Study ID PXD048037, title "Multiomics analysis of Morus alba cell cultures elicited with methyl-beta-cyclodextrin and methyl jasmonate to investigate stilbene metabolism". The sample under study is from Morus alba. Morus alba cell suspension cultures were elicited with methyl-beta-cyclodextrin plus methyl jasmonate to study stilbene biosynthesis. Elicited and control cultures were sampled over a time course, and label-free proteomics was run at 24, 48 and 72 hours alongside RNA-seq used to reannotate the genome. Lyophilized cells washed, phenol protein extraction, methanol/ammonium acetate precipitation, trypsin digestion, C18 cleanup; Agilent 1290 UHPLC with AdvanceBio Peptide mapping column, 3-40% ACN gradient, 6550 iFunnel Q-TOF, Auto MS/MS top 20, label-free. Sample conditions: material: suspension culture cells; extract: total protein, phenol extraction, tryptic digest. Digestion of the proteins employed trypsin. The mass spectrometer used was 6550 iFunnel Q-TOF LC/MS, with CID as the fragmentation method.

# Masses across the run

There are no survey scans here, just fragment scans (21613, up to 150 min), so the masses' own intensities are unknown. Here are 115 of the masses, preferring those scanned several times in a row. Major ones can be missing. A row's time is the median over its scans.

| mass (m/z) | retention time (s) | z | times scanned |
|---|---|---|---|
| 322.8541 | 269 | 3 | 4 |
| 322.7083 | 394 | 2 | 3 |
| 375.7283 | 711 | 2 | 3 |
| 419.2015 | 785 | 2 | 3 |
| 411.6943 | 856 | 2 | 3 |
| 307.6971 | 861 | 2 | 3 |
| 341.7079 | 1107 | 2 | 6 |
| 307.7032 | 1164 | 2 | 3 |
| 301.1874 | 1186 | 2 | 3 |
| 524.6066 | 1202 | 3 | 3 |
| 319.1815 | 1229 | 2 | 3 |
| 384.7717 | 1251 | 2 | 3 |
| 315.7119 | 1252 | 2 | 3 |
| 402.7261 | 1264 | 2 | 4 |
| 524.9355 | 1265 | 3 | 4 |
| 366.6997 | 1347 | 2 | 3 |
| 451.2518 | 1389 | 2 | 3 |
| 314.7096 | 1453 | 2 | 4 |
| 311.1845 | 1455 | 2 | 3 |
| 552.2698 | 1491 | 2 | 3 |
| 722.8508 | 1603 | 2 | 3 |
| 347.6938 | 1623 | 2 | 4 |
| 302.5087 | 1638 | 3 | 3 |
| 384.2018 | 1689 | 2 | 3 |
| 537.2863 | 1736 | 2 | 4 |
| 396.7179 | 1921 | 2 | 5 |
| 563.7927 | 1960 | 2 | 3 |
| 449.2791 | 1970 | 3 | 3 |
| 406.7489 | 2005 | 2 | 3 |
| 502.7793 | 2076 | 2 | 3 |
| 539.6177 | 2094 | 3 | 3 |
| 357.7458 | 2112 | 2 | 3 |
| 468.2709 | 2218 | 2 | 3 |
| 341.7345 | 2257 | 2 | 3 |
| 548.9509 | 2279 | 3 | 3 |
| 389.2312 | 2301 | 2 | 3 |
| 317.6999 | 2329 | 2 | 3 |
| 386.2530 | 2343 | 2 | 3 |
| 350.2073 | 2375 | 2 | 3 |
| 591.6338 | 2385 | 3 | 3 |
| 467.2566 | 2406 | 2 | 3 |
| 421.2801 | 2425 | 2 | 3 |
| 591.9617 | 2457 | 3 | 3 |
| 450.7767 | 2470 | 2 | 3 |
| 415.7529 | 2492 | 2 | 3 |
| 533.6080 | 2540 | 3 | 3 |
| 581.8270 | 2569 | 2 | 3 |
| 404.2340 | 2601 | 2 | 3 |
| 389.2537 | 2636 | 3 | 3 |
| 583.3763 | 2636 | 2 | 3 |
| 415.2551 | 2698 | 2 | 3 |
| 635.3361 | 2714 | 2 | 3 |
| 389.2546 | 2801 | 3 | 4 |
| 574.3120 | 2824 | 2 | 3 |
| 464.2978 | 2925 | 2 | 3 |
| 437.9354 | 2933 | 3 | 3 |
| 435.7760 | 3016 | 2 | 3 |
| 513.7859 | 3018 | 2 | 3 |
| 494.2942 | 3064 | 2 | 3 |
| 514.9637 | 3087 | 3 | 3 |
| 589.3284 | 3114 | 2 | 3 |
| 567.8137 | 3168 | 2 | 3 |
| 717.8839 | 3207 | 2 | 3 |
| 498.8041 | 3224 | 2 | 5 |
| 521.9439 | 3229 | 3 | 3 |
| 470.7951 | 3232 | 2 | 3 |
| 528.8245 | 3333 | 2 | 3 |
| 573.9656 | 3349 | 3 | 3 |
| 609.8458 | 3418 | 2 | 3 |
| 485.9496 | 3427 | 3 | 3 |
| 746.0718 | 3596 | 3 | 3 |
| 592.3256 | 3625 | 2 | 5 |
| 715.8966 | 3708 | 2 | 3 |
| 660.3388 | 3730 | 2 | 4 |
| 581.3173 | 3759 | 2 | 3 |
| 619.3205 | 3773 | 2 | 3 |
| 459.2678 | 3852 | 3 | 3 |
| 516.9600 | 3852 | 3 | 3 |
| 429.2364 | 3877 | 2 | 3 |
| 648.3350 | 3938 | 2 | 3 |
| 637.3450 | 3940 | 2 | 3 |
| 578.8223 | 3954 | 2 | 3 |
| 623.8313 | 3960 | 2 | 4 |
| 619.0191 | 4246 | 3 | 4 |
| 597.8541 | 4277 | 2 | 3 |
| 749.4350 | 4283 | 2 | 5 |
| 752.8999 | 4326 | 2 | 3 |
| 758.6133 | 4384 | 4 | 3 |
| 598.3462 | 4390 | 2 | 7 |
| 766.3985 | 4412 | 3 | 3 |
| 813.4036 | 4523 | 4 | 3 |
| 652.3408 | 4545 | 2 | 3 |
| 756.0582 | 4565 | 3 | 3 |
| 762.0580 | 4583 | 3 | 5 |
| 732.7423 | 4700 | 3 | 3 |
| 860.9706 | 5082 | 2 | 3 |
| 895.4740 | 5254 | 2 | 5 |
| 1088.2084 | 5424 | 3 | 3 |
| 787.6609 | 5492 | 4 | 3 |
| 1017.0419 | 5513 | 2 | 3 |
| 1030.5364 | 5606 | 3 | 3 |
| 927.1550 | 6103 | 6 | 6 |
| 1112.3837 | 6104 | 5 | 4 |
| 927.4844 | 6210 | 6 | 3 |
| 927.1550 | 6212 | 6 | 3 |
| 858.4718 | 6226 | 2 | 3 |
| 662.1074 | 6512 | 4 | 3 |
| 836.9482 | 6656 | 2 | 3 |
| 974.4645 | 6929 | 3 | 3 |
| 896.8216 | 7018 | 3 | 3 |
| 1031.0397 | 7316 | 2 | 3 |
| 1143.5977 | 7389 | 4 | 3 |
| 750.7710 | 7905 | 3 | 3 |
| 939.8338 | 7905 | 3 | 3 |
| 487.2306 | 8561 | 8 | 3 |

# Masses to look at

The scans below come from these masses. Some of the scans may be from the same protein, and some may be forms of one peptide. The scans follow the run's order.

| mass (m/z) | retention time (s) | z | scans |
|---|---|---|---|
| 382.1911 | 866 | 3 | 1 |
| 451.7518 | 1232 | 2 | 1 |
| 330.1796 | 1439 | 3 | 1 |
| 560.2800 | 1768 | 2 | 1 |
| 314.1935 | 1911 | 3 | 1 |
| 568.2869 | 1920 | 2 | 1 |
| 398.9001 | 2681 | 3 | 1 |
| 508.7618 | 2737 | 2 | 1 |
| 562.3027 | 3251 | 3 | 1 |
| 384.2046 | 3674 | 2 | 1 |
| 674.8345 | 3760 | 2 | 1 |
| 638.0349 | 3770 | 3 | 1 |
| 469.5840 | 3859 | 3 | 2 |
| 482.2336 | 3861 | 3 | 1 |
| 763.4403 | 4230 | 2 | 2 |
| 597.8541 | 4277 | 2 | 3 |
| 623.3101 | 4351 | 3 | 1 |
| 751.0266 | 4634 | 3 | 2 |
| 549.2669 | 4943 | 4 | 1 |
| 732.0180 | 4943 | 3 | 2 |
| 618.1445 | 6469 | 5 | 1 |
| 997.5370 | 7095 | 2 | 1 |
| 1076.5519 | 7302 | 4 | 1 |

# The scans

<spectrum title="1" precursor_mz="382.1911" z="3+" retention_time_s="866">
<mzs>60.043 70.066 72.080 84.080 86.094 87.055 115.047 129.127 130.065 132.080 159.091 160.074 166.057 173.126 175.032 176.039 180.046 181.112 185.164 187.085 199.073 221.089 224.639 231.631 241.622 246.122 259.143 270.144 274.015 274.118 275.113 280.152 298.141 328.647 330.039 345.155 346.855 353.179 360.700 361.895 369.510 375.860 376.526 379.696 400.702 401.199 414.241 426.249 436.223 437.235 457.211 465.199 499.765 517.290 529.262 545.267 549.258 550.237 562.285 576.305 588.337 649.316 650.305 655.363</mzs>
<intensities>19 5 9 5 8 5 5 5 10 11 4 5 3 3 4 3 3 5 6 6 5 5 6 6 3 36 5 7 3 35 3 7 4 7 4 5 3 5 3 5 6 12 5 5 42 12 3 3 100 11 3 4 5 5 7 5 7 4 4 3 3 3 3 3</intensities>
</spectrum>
Suggested sequence: none found

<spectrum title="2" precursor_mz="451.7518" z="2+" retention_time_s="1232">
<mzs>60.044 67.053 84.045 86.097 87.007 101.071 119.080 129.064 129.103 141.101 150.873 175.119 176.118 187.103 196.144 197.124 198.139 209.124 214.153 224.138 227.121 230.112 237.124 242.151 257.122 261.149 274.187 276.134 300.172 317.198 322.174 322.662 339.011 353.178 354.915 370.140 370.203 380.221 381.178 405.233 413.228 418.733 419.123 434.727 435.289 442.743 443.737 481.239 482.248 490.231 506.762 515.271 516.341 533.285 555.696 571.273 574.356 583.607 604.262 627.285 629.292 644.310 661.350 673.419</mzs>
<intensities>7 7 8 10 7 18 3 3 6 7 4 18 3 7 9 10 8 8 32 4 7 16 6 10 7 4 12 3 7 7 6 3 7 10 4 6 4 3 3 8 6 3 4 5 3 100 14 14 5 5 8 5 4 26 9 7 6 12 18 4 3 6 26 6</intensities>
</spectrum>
Suggested sequence: QIQQMVR
Probability: 0.90
Peak identities: Q-NH3 immonium = 84.045; L/I immonium = 86.097; a1 = 101.071; y1 = 175.119; a2 = 214.153; b2-H2O = 224.138; b2 = 242.151; int QQ = 257.122; y2 = 274.187; y5-NH3 2+ = 322.662; b3-NH3 = 353.178; b3 = 370.203; y3 = 405.233; precursor-H2O 2+ = 442.743; b4-NH3 = 481.239; y4 = 533.285; y5-NH3 = 644.310; y5 = 661.350

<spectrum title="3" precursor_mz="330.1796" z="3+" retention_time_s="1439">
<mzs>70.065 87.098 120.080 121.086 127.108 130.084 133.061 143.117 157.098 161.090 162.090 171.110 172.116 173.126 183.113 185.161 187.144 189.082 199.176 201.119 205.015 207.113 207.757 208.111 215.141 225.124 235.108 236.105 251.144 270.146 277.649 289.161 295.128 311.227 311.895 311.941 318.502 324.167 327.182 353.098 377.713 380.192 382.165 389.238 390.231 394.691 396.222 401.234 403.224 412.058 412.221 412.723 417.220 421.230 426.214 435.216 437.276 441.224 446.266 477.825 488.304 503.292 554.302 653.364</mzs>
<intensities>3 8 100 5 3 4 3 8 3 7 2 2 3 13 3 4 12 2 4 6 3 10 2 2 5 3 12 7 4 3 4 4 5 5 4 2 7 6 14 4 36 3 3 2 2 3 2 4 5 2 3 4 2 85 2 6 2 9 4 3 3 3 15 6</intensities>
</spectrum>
Suggested sequence: FSTVIHER
Probability: 0.98
Peak identities: F immonium = 120.080; a2 = 207.113; b2 = 235.108; y6 2+ = 377.713; int IHE = 380.192; y7-H2O 2+ = 412.221; y7-NH3 2+ = 412.723; b4-H2O = 417.220; y7 2+ = 421.230; b4 = 435.216; y3 = 441.224; y4 = 554.302; y5 = 653.364

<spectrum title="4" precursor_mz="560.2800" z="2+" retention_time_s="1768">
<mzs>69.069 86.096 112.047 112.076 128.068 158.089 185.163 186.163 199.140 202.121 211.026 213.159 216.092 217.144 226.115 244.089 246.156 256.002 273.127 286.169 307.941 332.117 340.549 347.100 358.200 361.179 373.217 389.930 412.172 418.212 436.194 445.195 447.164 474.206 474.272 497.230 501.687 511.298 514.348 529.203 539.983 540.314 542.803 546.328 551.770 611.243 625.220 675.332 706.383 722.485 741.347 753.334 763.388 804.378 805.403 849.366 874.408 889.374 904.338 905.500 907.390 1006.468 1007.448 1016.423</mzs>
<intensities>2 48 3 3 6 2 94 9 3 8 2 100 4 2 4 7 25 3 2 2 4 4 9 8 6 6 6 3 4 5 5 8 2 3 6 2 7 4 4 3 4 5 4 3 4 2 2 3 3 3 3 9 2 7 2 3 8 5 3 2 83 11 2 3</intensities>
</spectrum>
Suggested sequence: IVCENSLDAR
Probability: 0.99
Peak identities: L/I immonium = 86.096; a2 = 185.163; b2 = 213.159; y2 = 246.156; int CEN = 347.100; y3 = 361.179; y8-H2O 2+ = 445.195; y4 = 474.272; precursor-NH3 2+ = 551.770; y6 = 675.332; b7-H2O = 741.347; y7 = 804.378; b8 = 874.408; y8-H2O = 889.374; y8 = 907.390; y9 = 1006.468

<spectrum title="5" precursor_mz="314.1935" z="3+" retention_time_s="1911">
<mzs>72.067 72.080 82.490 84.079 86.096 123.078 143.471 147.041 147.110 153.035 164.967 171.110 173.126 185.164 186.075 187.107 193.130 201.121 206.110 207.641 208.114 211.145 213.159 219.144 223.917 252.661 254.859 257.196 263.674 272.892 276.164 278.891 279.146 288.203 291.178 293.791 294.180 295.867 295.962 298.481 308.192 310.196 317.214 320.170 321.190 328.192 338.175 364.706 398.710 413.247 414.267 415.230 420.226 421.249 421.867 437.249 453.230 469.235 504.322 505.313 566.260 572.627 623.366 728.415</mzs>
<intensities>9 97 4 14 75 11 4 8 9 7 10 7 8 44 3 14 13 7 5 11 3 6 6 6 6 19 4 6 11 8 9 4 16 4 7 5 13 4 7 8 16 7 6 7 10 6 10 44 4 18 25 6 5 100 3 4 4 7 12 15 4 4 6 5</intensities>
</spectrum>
Suggested sequence: VLSHPIFK
Probability: 0.99
Peak identities: V immonium = 72.080; K-NH3 immonium = 84.079; L/I immonium = 86.096; y1 = 147.110; int LS-CO = 173.126; a2 = 185.164; int LS = 201.121; int PI = 211.145; b2 = 213.159; y4 2+ = 252.661; y2 = 294.180; precursor-H2O 3+ = 308.192; y5 2+ = 321.190; y6 2+ = 364.706; y7 2+ = 421.249; b4 = 437.249; y4 = 504.322; y6 = 728.415

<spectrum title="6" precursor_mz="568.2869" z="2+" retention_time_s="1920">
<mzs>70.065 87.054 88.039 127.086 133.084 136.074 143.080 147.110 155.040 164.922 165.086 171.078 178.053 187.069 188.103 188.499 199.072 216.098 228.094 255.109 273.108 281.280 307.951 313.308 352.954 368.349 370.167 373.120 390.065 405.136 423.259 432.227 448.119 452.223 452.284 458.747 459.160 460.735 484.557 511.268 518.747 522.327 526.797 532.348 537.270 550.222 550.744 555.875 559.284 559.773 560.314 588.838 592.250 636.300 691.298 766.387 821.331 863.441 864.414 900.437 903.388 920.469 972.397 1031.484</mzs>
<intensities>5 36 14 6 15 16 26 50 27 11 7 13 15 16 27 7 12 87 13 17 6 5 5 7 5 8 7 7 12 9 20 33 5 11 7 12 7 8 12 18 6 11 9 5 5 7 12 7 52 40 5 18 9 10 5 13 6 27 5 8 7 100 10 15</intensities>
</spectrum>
Suggested sequence: NTGPEDVYIK
Probability: 0.99
Peak identities: P immonium = 70.065; a1 = 87.054; D immonium = 88.039; Y immonium = 136.074; y1 = 147.110; a2 = 188.103; b2-NH3 = 199.072; b2 = 216.098; b3-H2O = 255.109; b4 = 370.167; y3 = 423.259; y7 2+ = 432.227; y8-NH3 2+ = 452.223; y8 2+ = 460.735; y9 2+ = 511.268; y4 = 522.327; precursor-H2O 2+ = 559.284; precursor-NH3 2+ = 559.773; y6 = 766.387; y7 = 863.441; y8 = 920.469

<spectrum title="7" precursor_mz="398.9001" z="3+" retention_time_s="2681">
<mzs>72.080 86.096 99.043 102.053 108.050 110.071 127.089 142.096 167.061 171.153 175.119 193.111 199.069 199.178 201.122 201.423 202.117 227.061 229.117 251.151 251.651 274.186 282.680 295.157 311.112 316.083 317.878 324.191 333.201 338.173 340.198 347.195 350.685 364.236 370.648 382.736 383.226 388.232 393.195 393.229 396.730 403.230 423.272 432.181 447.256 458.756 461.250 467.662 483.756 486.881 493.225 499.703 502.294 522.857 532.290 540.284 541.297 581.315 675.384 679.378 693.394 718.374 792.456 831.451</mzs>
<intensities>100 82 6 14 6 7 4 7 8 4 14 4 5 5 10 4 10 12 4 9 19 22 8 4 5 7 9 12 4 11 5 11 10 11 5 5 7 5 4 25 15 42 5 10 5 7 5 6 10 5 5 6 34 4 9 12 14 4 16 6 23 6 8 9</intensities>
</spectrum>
Suggested sequence: ILHISEVEVR
Probability: 0.99
Peak identities: V immonium = 72.080; L/I immonium = 86.096; E immonium = 102.053; H immonium = 110.071; y1 = 175.119; y3-H2O 2+ = 193.111; a2 = 199.178; int IS = 201.122; y3 2+ = 202.117; int EV = 229.117; int LH = 251.151; y4 2+ = 251.651; y2 = 274.186; b5 2+ = 282.680; b6 2+ = 347.195; y6-H2O 2+ = 350.685; b3 = 364.236; precursor-NH3 3+ = 393.229; b7 2+ = 396.730; y3 = 403.230; b8 2+ = 461.250; y4 = 502.294; y9-H2O 2+ = 532.290; y9 2+ = 541.297; b6-H2O = 675.384; b6 = 693.394; y6 = 718.374; b7 = 792.456; y7 = 831.451

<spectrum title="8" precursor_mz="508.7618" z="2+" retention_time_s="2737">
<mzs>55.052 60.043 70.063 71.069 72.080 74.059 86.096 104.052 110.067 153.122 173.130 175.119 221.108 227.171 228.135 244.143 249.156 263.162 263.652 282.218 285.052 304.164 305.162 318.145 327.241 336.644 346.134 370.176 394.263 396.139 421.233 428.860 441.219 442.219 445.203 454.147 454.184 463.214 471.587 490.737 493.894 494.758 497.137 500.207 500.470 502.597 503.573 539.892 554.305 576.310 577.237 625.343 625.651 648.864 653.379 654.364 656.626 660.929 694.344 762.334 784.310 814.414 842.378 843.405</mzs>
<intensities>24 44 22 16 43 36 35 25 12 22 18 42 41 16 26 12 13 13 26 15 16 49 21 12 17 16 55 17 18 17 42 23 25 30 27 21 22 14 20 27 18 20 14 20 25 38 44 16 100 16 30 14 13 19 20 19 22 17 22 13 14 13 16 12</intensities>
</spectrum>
Compared with scan 3, the neutral mass is about 27.99 Da heavier. The peaks in common include scan 3's y3, y4, y5 and y7 2+. Shifted by that mass: that scan's b4 to 463.214.
Suggested sequence: [+27.9949]-FSTVIHER
Probability: 0.90
Peak identities: V immonium = 72.080; L/I immonium = 86.096; y1 = 175.119; y2 = 304.164; b3-H2O = 346.134; y7 2+ = 421.233; y3 = 441.219; b4-H2O = 445.203; b4 = 463.214; y4 = 554.305; b5 = 576.310; y5 = 653.379

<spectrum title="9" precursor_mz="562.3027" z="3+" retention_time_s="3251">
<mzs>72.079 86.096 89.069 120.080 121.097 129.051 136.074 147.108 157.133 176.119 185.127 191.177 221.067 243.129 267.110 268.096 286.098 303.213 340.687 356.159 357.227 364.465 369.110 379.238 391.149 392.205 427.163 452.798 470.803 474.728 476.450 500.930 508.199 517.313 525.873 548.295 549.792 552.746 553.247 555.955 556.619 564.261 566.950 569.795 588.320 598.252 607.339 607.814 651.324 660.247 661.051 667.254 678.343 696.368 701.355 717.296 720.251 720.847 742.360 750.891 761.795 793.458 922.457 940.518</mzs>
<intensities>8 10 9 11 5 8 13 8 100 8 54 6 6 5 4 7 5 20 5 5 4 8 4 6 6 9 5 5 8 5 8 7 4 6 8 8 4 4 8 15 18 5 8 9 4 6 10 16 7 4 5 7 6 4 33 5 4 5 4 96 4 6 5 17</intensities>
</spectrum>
Suggested sequence: AIVTSDSAFIYVDKR
Probability: 0.99
Peak identities: V immonium = 72.079; L/I immonium = 86.096; F immonium = 120.080; Y immonium = 136.074; a2 = 157.133; b2 = 185.127; y2 = 303.213; y5 2+ = 340.687; y13 3+ = 500.930; y4 = 517.313; y9 2+ = 549.792; precursor-NH3 3+ = 556.619; y12 2+ = 701.355; y13 2+ = 750.891; y6 = 793.458; y7 = 940.518

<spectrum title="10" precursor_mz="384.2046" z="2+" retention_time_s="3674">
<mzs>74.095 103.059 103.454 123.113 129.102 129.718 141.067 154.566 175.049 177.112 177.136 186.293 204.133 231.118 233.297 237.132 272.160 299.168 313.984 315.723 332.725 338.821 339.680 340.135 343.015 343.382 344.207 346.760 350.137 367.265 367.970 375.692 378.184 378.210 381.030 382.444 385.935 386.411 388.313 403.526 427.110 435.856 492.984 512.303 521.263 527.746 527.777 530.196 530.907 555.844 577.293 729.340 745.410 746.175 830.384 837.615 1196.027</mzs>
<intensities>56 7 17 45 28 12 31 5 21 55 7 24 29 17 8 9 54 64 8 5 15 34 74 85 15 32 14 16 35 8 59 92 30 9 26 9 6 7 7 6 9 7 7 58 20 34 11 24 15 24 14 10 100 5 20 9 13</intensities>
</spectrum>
Suggested sequence: unassigned

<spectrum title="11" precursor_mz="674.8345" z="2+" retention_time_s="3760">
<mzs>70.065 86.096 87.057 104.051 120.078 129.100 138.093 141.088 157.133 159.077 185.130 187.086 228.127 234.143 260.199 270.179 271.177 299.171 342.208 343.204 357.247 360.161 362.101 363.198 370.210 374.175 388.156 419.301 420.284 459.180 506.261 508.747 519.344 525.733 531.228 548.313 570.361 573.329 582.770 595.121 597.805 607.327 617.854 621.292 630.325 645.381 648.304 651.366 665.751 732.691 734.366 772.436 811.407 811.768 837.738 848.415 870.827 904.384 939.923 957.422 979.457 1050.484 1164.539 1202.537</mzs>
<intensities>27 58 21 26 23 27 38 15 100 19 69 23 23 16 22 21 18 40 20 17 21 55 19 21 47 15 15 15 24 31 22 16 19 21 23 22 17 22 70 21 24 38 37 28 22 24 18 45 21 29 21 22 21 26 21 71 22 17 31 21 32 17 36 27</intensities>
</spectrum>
Suggested sequence: ALNAMNLDMDIK
Probability: 0.99
Peak identities: L/I immonium = 86.096; N immonium = 87.057; M immonium = 104.051; a2 = 157.133; b2 = 185.130; y2 = 260.199; a3 = 271.177; b3 = 299.171; int LDM = 360.161; int DMD = 362.101; b4 = 370.210; y4 = 506.261; y10 2+ = 582.770; y5 = 621.292; y6 = 734.366; y7 = 848.415; b9-NH3 = 957.422; y8 = 979.457; y9 = 1050.484; y10 = 1164.539; b11 = 1202.537

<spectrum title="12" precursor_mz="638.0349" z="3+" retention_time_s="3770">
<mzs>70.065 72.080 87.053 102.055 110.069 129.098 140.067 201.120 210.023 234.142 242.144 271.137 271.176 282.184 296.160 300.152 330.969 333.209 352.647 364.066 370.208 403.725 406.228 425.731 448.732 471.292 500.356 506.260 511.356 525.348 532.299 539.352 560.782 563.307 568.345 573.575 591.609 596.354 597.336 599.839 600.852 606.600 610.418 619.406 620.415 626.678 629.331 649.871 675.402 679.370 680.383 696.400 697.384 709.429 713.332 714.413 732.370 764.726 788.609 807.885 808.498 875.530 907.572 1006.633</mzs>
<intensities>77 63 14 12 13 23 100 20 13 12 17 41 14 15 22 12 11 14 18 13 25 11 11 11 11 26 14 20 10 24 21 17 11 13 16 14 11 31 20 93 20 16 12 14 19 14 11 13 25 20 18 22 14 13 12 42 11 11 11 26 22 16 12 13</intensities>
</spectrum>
Suggested sequence: VTVK[+43.0058]GSVPPETVLQTVSK
Probability: 0.35
Peak identities: P immonium = 70.065; V immonium = 72.080; E immonium = 102.055; b2 = 201.120; y2 = 234.142; b3-H2O = 282.184; y3 = 333.209; b4 = 471.292; b6-H2O = 597.336; y11 2+ = 599.839; y6 = 675.402; b7-H2O = 696.400; b7-NH3 = 697.384; b7 = 714.413; y8 = 875.530

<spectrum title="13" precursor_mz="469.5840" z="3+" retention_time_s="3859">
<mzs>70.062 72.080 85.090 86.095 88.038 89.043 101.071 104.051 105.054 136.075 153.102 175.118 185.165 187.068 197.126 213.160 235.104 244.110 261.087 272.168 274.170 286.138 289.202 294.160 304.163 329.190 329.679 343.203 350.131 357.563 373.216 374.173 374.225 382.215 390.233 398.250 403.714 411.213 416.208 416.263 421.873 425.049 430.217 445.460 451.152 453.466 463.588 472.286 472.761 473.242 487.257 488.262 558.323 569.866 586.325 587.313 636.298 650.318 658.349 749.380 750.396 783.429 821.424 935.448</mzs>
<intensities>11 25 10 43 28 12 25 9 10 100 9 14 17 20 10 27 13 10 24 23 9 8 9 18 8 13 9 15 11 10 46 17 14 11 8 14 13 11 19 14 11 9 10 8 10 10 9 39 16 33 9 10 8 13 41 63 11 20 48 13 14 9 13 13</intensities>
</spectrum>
Suggested sequence: IVMELYADVTPR
Probability: 0.99
Peak identities: V immonium = 72.080; L/I immonium = 86.095; D immonium = 88.038; M immonium = 104.051; Y immonium = 136.075; y1 = 175.118; a2 = 185.165; b2 = 213.160; y2 = 272.168; int ADV = 286.138; y5 2+ = 294.160; y6 2+ = 329.679; int YAD = 350.131; y3 = 373.216; int MEL = 374.173; y7 2+ = 411.213; y4 = 472.286; b4 = 473.242; b5 = 586.325; y5 = 587.313; y6 = 658.349; b6 = 749.380; y7 = 821.424; b8 = 935.448

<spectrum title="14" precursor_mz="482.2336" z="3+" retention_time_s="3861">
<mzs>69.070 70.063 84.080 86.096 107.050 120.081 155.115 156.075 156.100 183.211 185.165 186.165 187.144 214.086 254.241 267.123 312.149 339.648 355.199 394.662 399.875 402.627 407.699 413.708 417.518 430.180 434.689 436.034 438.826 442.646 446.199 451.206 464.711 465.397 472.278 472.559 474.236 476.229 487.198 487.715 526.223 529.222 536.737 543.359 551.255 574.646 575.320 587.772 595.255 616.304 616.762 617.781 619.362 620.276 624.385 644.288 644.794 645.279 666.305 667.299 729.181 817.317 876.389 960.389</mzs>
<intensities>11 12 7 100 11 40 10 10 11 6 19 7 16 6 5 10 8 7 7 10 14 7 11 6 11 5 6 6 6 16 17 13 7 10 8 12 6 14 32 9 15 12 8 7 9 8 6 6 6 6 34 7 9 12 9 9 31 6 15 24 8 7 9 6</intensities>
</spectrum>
Suggested sequence: not identified

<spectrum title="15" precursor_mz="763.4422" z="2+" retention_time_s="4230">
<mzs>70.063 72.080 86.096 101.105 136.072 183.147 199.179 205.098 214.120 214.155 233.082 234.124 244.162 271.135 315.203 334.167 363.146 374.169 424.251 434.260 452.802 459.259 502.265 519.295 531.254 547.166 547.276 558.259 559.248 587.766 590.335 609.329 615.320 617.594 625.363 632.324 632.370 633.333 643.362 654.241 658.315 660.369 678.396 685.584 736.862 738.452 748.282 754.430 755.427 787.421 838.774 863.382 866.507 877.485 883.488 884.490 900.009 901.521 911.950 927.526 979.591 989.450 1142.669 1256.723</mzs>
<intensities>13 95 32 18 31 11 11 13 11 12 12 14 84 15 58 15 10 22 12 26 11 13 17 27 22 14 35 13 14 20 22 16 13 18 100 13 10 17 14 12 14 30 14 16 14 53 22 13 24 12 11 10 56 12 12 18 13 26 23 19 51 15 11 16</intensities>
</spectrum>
Suggested sequence: IGVNYLQLPVNAPK
Probability: 0.99
Peak identities: P immonium = 70.063; V immonium = 72.080; L/I immonium = 86.096; int VN = 214.120; y2 = 244.162; y3 = 315.203; y6 = 625.363; b6 = 660.369; y12 2+ = 678.396; y7 = 738.452; precursor-H2O 2+ = 754.430; y8 = 866.507; b8-H2O = 883.488; b8-NH3 = 884.490; b8 = 901.521; y9 = 979.591; y10 = 1142.669; y11 = 1256.723

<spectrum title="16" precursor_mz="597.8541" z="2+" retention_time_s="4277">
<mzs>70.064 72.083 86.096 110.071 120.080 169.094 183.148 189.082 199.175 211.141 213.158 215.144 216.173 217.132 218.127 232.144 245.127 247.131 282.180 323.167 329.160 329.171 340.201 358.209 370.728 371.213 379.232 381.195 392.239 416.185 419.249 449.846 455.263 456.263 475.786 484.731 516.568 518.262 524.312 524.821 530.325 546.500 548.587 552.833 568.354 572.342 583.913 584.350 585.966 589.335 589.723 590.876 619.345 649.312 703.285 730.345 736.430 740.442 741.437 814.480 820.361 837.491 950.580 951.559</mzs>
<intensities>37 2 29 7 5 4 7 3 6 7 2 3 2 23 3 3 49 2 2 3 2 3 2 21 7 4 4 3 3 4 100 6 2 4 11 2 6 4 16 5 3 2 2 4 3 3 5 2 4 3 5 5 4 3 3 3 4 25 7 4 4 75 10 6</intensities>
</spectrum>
Suggested sequence: FPLPPAIINGR
Probability: 0.99
Peak identities: P immonium = 70.064; L/I immonium = 86.096; F immonium = 120.080; int PL-CO = 183.148; int PL = 211.141; a2 = 217.132; y2 = 232.144; b2 = 245.127; int PAI = 282.180; y3-NH3 = 329.160; b3-H2O = 340.201; b3 = 358.209; y7 2+ = 370.728; int LPPA = 379.232; y8 2+ = 419.249; b4 = 455.263; y9 2+ = 475.786; y10 2+ = 524.312; y5 = 572.342; precursor-NH3 2+ = 589.335; b7 = 736.430; y7 = 740.442; y8 = 837.491; y9 = 950.580

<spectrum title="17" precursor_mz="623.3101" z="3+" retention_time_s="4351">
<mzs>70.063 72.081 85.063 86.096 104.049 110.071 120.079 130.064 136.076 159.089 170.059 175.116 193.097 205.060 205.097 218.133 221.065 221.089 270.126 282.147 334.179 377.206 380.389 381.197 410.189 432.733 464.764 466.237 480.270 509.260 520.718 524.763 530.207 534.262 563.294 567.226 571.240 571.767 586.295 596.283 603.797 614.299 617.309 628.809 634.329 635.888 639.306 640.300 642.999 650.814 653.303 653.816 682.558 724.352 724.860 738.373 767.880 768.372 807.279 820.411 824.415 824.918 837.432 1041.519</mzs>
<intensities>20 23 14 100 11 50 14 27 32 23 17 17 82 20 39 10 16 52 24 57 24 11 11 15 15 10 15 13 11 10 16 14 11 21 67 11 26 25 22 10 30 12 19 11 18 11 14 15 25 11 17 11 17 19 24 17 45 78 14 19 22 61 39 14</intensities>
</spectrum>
Suggested sequence: GYLSFEHITWAPYQR
Probability: 0.99
Peak identities: P immonium = 70.063; L/I immonium = 86.096; H immonium = 110.071; F immonium = 120.079; Y immonium = 136.076; W immonium = 159.089; y1 = 175.116; a2 = 193.097; b2 = 221.089; y4 2+ = 282.147; b3 = 334.179; y3 = 466.237; y8-NH3 2+ = 509.260; b9 2+ = 524.763; y4 = 563.294; y9 2+ = 586.295; precursor-H2O 3+ = 617.309; y5 = 634.329; y10 2+ = 650.814; b11 2+ = 653.303; y11 2+ = 724.352; y11 2+ iso1 = 724.860; y12 2+ = 767.880; y6 = 820.411; y13 2+ = 824.415

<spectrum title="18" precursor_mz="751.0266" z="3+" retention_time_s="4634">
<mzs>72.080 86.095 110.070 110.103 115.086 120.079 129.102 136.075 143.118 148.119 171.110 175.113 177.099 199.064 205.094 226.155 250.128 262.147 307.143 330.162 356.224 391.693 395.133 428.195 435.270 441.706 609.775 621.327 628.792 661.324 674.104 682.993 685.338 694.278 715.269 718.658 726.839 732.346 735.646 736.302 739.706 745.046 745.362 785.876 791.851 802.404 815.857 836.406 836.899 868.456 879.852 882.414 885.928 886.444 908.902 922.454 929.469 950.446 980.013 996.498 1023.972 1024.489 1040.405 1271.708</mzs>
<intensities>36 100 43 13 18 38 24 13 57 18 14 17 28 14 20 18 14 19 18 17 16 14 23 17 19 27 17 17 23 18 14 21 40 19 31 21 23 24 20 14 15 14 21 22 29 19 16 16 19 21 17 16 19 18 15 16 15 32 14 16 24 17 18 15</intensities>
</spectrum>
Suggested sequence: GFFEVTHDVSHLTC[+57.0215]ADFLR
Probability: 0.99
Peak identities: V immonium = 72.080; L/I immonium = 86.095; H immonium = 110.070; F immonium = 120.079; a2 = 177.099; b2 = 205.094; int EVT = 330.162; y3 = 435.270; y7 2+ = 441.706; y5 = 621.327; b11 2+ = 628.792; y17 3+ = 682.993; b12 2+ = 685.338; b13-H2O 2+ = 726.839; precursor-NH3 3+ = 745.362; y13 2+ = 785.876; b14 2+ = 815.857; y14 2+ = 836.406; y7 = 882.414; y15 2+ = 885.928; b16 2+ = 908.902; y16 2+ = 950.446; y17 2+ = 1023.972

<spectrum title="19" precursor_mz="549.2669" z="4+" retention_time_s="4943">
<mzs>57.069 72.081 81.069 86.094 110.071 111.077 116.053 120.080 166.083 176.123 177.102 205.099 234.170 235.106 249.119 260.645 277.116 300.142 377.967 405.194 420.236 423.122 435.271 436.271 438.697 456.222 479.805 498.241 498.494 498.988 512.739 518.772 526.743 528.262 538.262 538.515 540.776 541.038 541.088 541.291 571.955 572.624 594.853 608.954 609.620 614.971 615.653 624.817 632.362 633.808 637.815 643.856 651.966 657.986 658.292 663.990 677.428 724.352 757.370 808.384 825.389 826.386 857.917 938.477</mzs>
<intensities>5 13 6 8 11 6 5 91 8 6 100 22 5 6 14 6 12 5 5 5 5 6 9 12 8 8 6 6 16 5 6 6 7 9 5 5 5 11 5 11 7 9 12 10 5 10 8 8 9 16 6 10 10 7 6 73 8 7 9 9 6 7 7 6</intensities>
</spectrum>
Compared with scan 18, the neutral mass is about 57.02 Da lighter. Shared peaks include scan 18's b2 and y3. Moved by the same mass, divided by the ion's charge: that scan's y7 to 825.389, y13 2+ to 757.370, y17 3+ to 663.990.
Suggested sequence: GFFEVTHDVSHLTCADFLR
Probability: 0.99
Peak identities: V immonium = 72.081; L/I immonium = 86.094; H immonium = 110.071; F immonium = 120.080; a2 = 177.102; b2 = 205.099; y3 = 435.271; y9 2+ = 538.262; y15 3+ = 571.955; y16 3+ = 614.971; y17 3+ = 663.990; y6 = 724.352; y13 2+ = 757.370; y7-NH3 = 808.384; y7 = 825.389; y8 = 938.477

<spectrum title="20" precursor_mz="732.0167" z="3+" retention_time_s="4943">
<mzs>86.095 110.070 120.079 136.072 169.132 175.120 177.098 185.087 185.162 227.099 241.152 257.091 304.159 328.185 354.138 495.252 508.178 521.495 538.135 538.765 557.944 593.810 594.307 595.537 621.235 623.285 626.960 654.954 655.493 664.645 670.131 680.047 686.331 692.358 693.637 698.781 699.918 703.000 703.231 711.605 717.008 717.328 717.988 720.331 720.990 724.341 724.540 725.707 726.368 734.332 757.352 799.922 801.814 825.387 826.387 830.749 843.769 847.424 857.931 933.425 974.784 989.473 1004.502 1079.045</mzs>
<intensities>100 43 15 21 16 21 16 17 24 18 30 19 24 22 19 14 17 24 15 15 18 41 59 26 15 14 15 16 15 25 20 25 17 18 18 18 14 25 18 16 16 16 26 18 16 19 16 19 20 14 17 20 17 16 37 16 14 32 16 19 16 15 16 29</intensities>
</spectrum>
Suggested sequence: GFFEVTHDVSHLTCADFLR
Probability: 0.50
Peak identities: L/I immonium = 86.095; H immonium = 110.070; F immonium = 120.079; y1 = 175.120; a2 = 177.098; y6 = 724.341; y13 2+ = 757.352; y7 = 825.387; b8 = 933.425

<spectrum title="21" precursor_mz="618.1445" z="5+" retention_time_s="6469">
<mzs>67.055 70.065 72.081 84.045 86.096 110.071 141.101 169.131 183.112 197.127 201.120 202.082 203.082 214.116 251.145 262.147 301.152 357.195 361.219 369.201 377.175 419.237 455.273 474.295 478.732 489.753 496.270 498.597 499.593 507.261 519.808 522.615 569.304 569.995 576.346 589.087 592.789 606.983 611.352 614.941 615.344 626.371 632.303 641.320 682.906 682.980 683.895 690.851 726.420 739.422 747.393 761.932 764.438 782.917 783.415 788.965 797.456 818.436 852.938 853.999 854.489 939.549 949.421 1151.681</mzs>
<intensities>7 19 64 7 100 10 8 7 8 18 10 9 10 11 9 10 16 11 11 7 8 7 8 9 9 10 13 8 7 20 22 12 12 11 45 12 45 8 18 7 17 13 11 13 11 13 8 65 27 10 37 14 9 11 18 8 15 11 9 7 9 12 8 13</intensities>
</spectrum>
Suggested sequence: GGHAALPQHSIDPVLAASNVIVSLQHLVSR
Probability: 0.99
Peak identities: P immonium = 70.065; V immonium = 72.081; Q-NH3 immonium = 84.045; L/I immonium = 86.096; H immonium = 110.071; int PV-CO = 169.131; int PV = 197.127; int SN = 202.082; int NV = 214.116; y2 = 262.147; b11 3+ = 357.195; y3 = 361.219; y4 = 474.295; b10 2+ = 478.732; b15 3+ = 498.597; b6 = 507.261; y9 2+ = 519.808; y10 2+ = 576.346; b12 2+ = 592.789; y5 = 611.352; b13-H2O 2+ = 632.303; b13 2+ = 641.320; y12 2+ = 682.906; b14 2+ = 690.851; y13 2+ = 726.420; y6 = 739.422; b15 2+ = 747.393; y14 2+ = 761.932; b16 2+ = 782.917; b24 3+ = 783.415; y15 2+ = 797.456; b17 2+ = 818.436; b18-H2O 2+ = 852.938; y16 2+ = 853.999; y8 = 939.549; y10 = 1151.681

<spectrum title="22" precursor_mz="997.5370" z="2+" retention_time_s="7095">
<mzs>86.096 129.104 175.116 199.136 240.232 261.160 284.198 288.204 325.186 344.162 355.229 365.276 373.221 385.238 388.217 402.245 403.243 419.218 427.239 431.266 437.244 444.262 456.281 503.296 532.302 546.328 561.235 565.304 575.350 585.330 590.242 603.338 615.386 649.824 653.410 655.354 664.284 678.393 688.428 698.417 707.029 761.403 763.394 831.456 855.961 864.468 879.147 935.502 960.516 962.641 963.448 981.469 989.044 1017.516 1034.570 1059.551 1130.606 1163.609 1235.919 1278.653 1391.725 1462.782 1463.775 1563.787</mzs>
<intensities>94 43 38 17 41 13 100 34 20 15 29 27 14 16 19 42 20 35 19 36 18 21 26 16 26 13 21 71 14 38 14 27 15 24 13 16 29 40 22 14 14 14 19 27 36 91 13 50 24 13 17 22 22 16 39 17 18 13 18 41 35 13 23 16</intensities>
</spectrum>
Suggested sequence: GIIFTALDEVAWLYNIR
Probability: 0.90
Peak identities: L/I immonium = 86.096; y1 = 175.116; int IF = 261.160; b3 = 284.198; y2 = 288.204; y3 = 402.245; b4 = 431.266; b5 = 532.302; y4 = 565.304; a6 = 575.350; b6-H2O = 585.330; b6 = 603.338; y5 = 678.393; b7-H2O = 698.417; b8 = 831.456; y14 2+ = 855.961; y6 = 864.468; y7 = 935.502; b9 = 960.516; precursor-NH3 2+ = 989.044; y8 = 1034.570; b10 = 1059.551; b11 = 1130.606; y9 = 1163.609; y10 = 1278.653; y11 = 1391.725; y12 = 1462.782; y13 = 1563.787

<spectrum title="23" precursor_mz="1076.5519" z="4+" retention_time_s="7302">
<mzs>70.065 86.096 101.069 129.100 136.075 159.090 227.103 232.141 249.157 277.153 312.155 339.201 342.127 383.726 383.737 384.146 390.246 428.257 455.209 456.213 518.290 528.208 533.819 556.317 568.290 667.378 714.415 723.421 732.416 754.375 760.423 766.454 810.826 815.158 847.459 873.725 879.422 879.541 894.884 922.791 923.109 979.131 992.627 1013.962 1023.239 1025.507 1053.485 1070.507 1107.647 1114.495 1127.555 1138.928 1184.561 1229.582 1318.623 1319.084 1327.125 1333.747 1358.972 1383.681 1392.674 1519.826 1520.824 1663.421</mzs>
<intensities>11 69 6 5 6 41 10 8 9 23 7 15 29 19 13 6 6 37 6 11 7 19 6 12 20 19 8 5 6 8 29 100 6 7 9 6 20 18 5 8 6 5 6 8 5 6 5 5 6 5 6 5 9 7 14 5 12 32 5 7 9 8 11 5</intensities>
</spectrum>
Suggested sequence: LYIQTLDPADEDKFDFDILDTTTIWPEDLIPLQPVGR
Probability: 0.90
Peak identities: P immonium = 70.065; L/I immonium = 86.096; Q immonium = 101.069; Y immonium = 136.075; W immonium = 159.090; int PE = 227.103; y2 = 232.141; a2 = 249.157; b2 = 277.153; int PLQ = 339.201; int PED = 342.127; y7 2+ = 383.737; b3 = 390.246; y4 = 428.257; int PEDL = 455.209; b4 = 518.290; int WPED = 528.208; y5 = 556.317; y12 2+ = 667.378; b6-H2O = 714.415; b6 = 732.416; y13 2+ = 760.423; y7 = 766.454; b7 = 847.459; y8 = 879.541; y9 = 992.627; b17 2+ = 1013.962; b18 2+ = 1070.507; y10 = 1107.647; b20 2+ = 1184.561; b23-H2O 2+ = 1327.125; y12 = 1333.747; b24-H2O 2+ = 1383.681; b24 2+ = 1392.674; y13 = 1519.826; y13 iso1 = 1520.824

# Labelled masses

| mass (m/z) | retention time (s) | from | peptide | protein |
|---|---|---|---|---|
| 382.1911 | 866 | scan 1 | not assigned | - |
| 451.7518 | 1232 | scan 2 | QIQQMVR | V-type proton ATPase subunit E (W9RQ18) |
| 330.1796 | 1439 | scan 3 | FSTVIHER | Catalase (A0A6G8IRL7) |
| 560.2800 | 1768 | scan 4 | IVCENSLDAR | V-type proton ATPase subunit E (W9RQ18) |
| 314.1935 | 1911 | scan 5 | VLSHPIFK | Mitochondrial import inner membrane translocase subunit TIM44 (W9RRU8) |
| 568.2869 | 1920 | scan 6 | NTGPEDVYIK | CAD1 |
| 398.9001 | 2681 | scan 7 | ILHISEVEVR | Mitochondrial import inner membrane translocase subunit TIM44 (W9RRU8) |
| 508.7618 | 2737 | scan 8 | [+27.9949]-FSTVIHER | Catalase (A0A6G8IRL7) |
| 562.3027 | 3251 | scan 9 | AIVTSDSAFIYVDKR | Putative Xaa-Pro aminopeptidase P (W9RAY7) |
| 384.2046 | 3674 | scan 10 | not assigned | - |
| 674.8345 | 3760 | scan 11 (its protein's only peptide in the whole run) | ALNAMNLDMDIK | 3-hydroxyisobutyryl-CoA hydrolase (W9QGV5) (rests on one peptide) |
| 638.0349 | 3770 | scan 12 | VTVK[+43.0058]GSVPPETVLQTVSK (only a guess) | Copper transport protein ATOX1 (W9QGD7), if the peptide is right |
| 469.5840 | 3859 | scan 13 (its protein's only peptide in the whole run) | IVMELYADVTPR | Peptidyl-prolyl cis-trans isomerase (W9RZB7) (rests on one peptide) |
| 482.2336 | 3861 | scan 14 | not assigned | - |
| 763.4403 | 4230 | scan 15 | IGVNYLQLPVNAPK | Catalase (A0A6G8IRL7) |
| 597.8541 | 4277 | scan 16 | FPLPPAIINGR | Catalase (A0A6G8IRL7) |
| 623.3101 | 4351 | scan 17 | GYLSFEHITWAPYQR | Putative Xaa-Pro aminopeptidase P (W9RAY7) |
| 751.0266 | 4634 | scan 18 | GFFEVTHDVSHLTC[+57.0215]ADFLR | Catalase (A0A6G8IRL7) |
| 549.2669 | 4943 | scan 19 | GFFEVTHDVSHLTCADFLR | Catalase (A0A6G8IRL7) |
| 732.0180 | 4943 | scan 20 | GFFEVTHDVSHLTCADFLR (only a guess) | Catalase (A0A6G8IRL7), if the peptide is right |
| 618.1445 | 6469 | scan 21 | GGHAALPQHSIDPVLAASNVIVSLQHLVSR | IAA-amino acid hydrolase ILR1-like 4 (W9QMT6) |
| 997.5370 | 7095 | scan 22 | GIIFTALDEVAWLYNIR | Putative Xaa-Pro aminopeptidase P (W9RAY7) |
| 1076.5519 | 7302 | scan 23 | LYIQTLDPADEDKFDFDILDTTTIWPEDLIPLQPVGR | Catalase (A0A6G8IRL7) |

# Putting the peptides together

- Scans 2 and 4: 2 peptides of V-type proton ATPase subunit E (L484_012086, W9RQ18, Morus notabilis). These scans cover residues 9-15 and 198-207 of its 230 residues.
- Scans 3, 8, 15, 16, 18, 19 and 23: 5 peptides of Catalase (A0A6G8IRL7, Morus alba). These scans cover residues 73-91, 103-110, 269-305, 356-369 and 406-416 of its 492 residues. Scan 20 may belong here too.
- Scans 5 and 7: 2 peptides of Mitochondrial import inner membrane translocase subunit TIM44 (L484_005019, W9RRU8, Morus notabilis). These scans cover residues 267-274 and 394-403 of its 481 residues.
- Scans 9, 17 and 22: 3 peptides of Putative Xaa-Pro aminopeptidase P (L484_009039, W9RAY7, Morus notabilis). These scans cover residues 188-204, 218-232 and 598-612 of its 660 residues.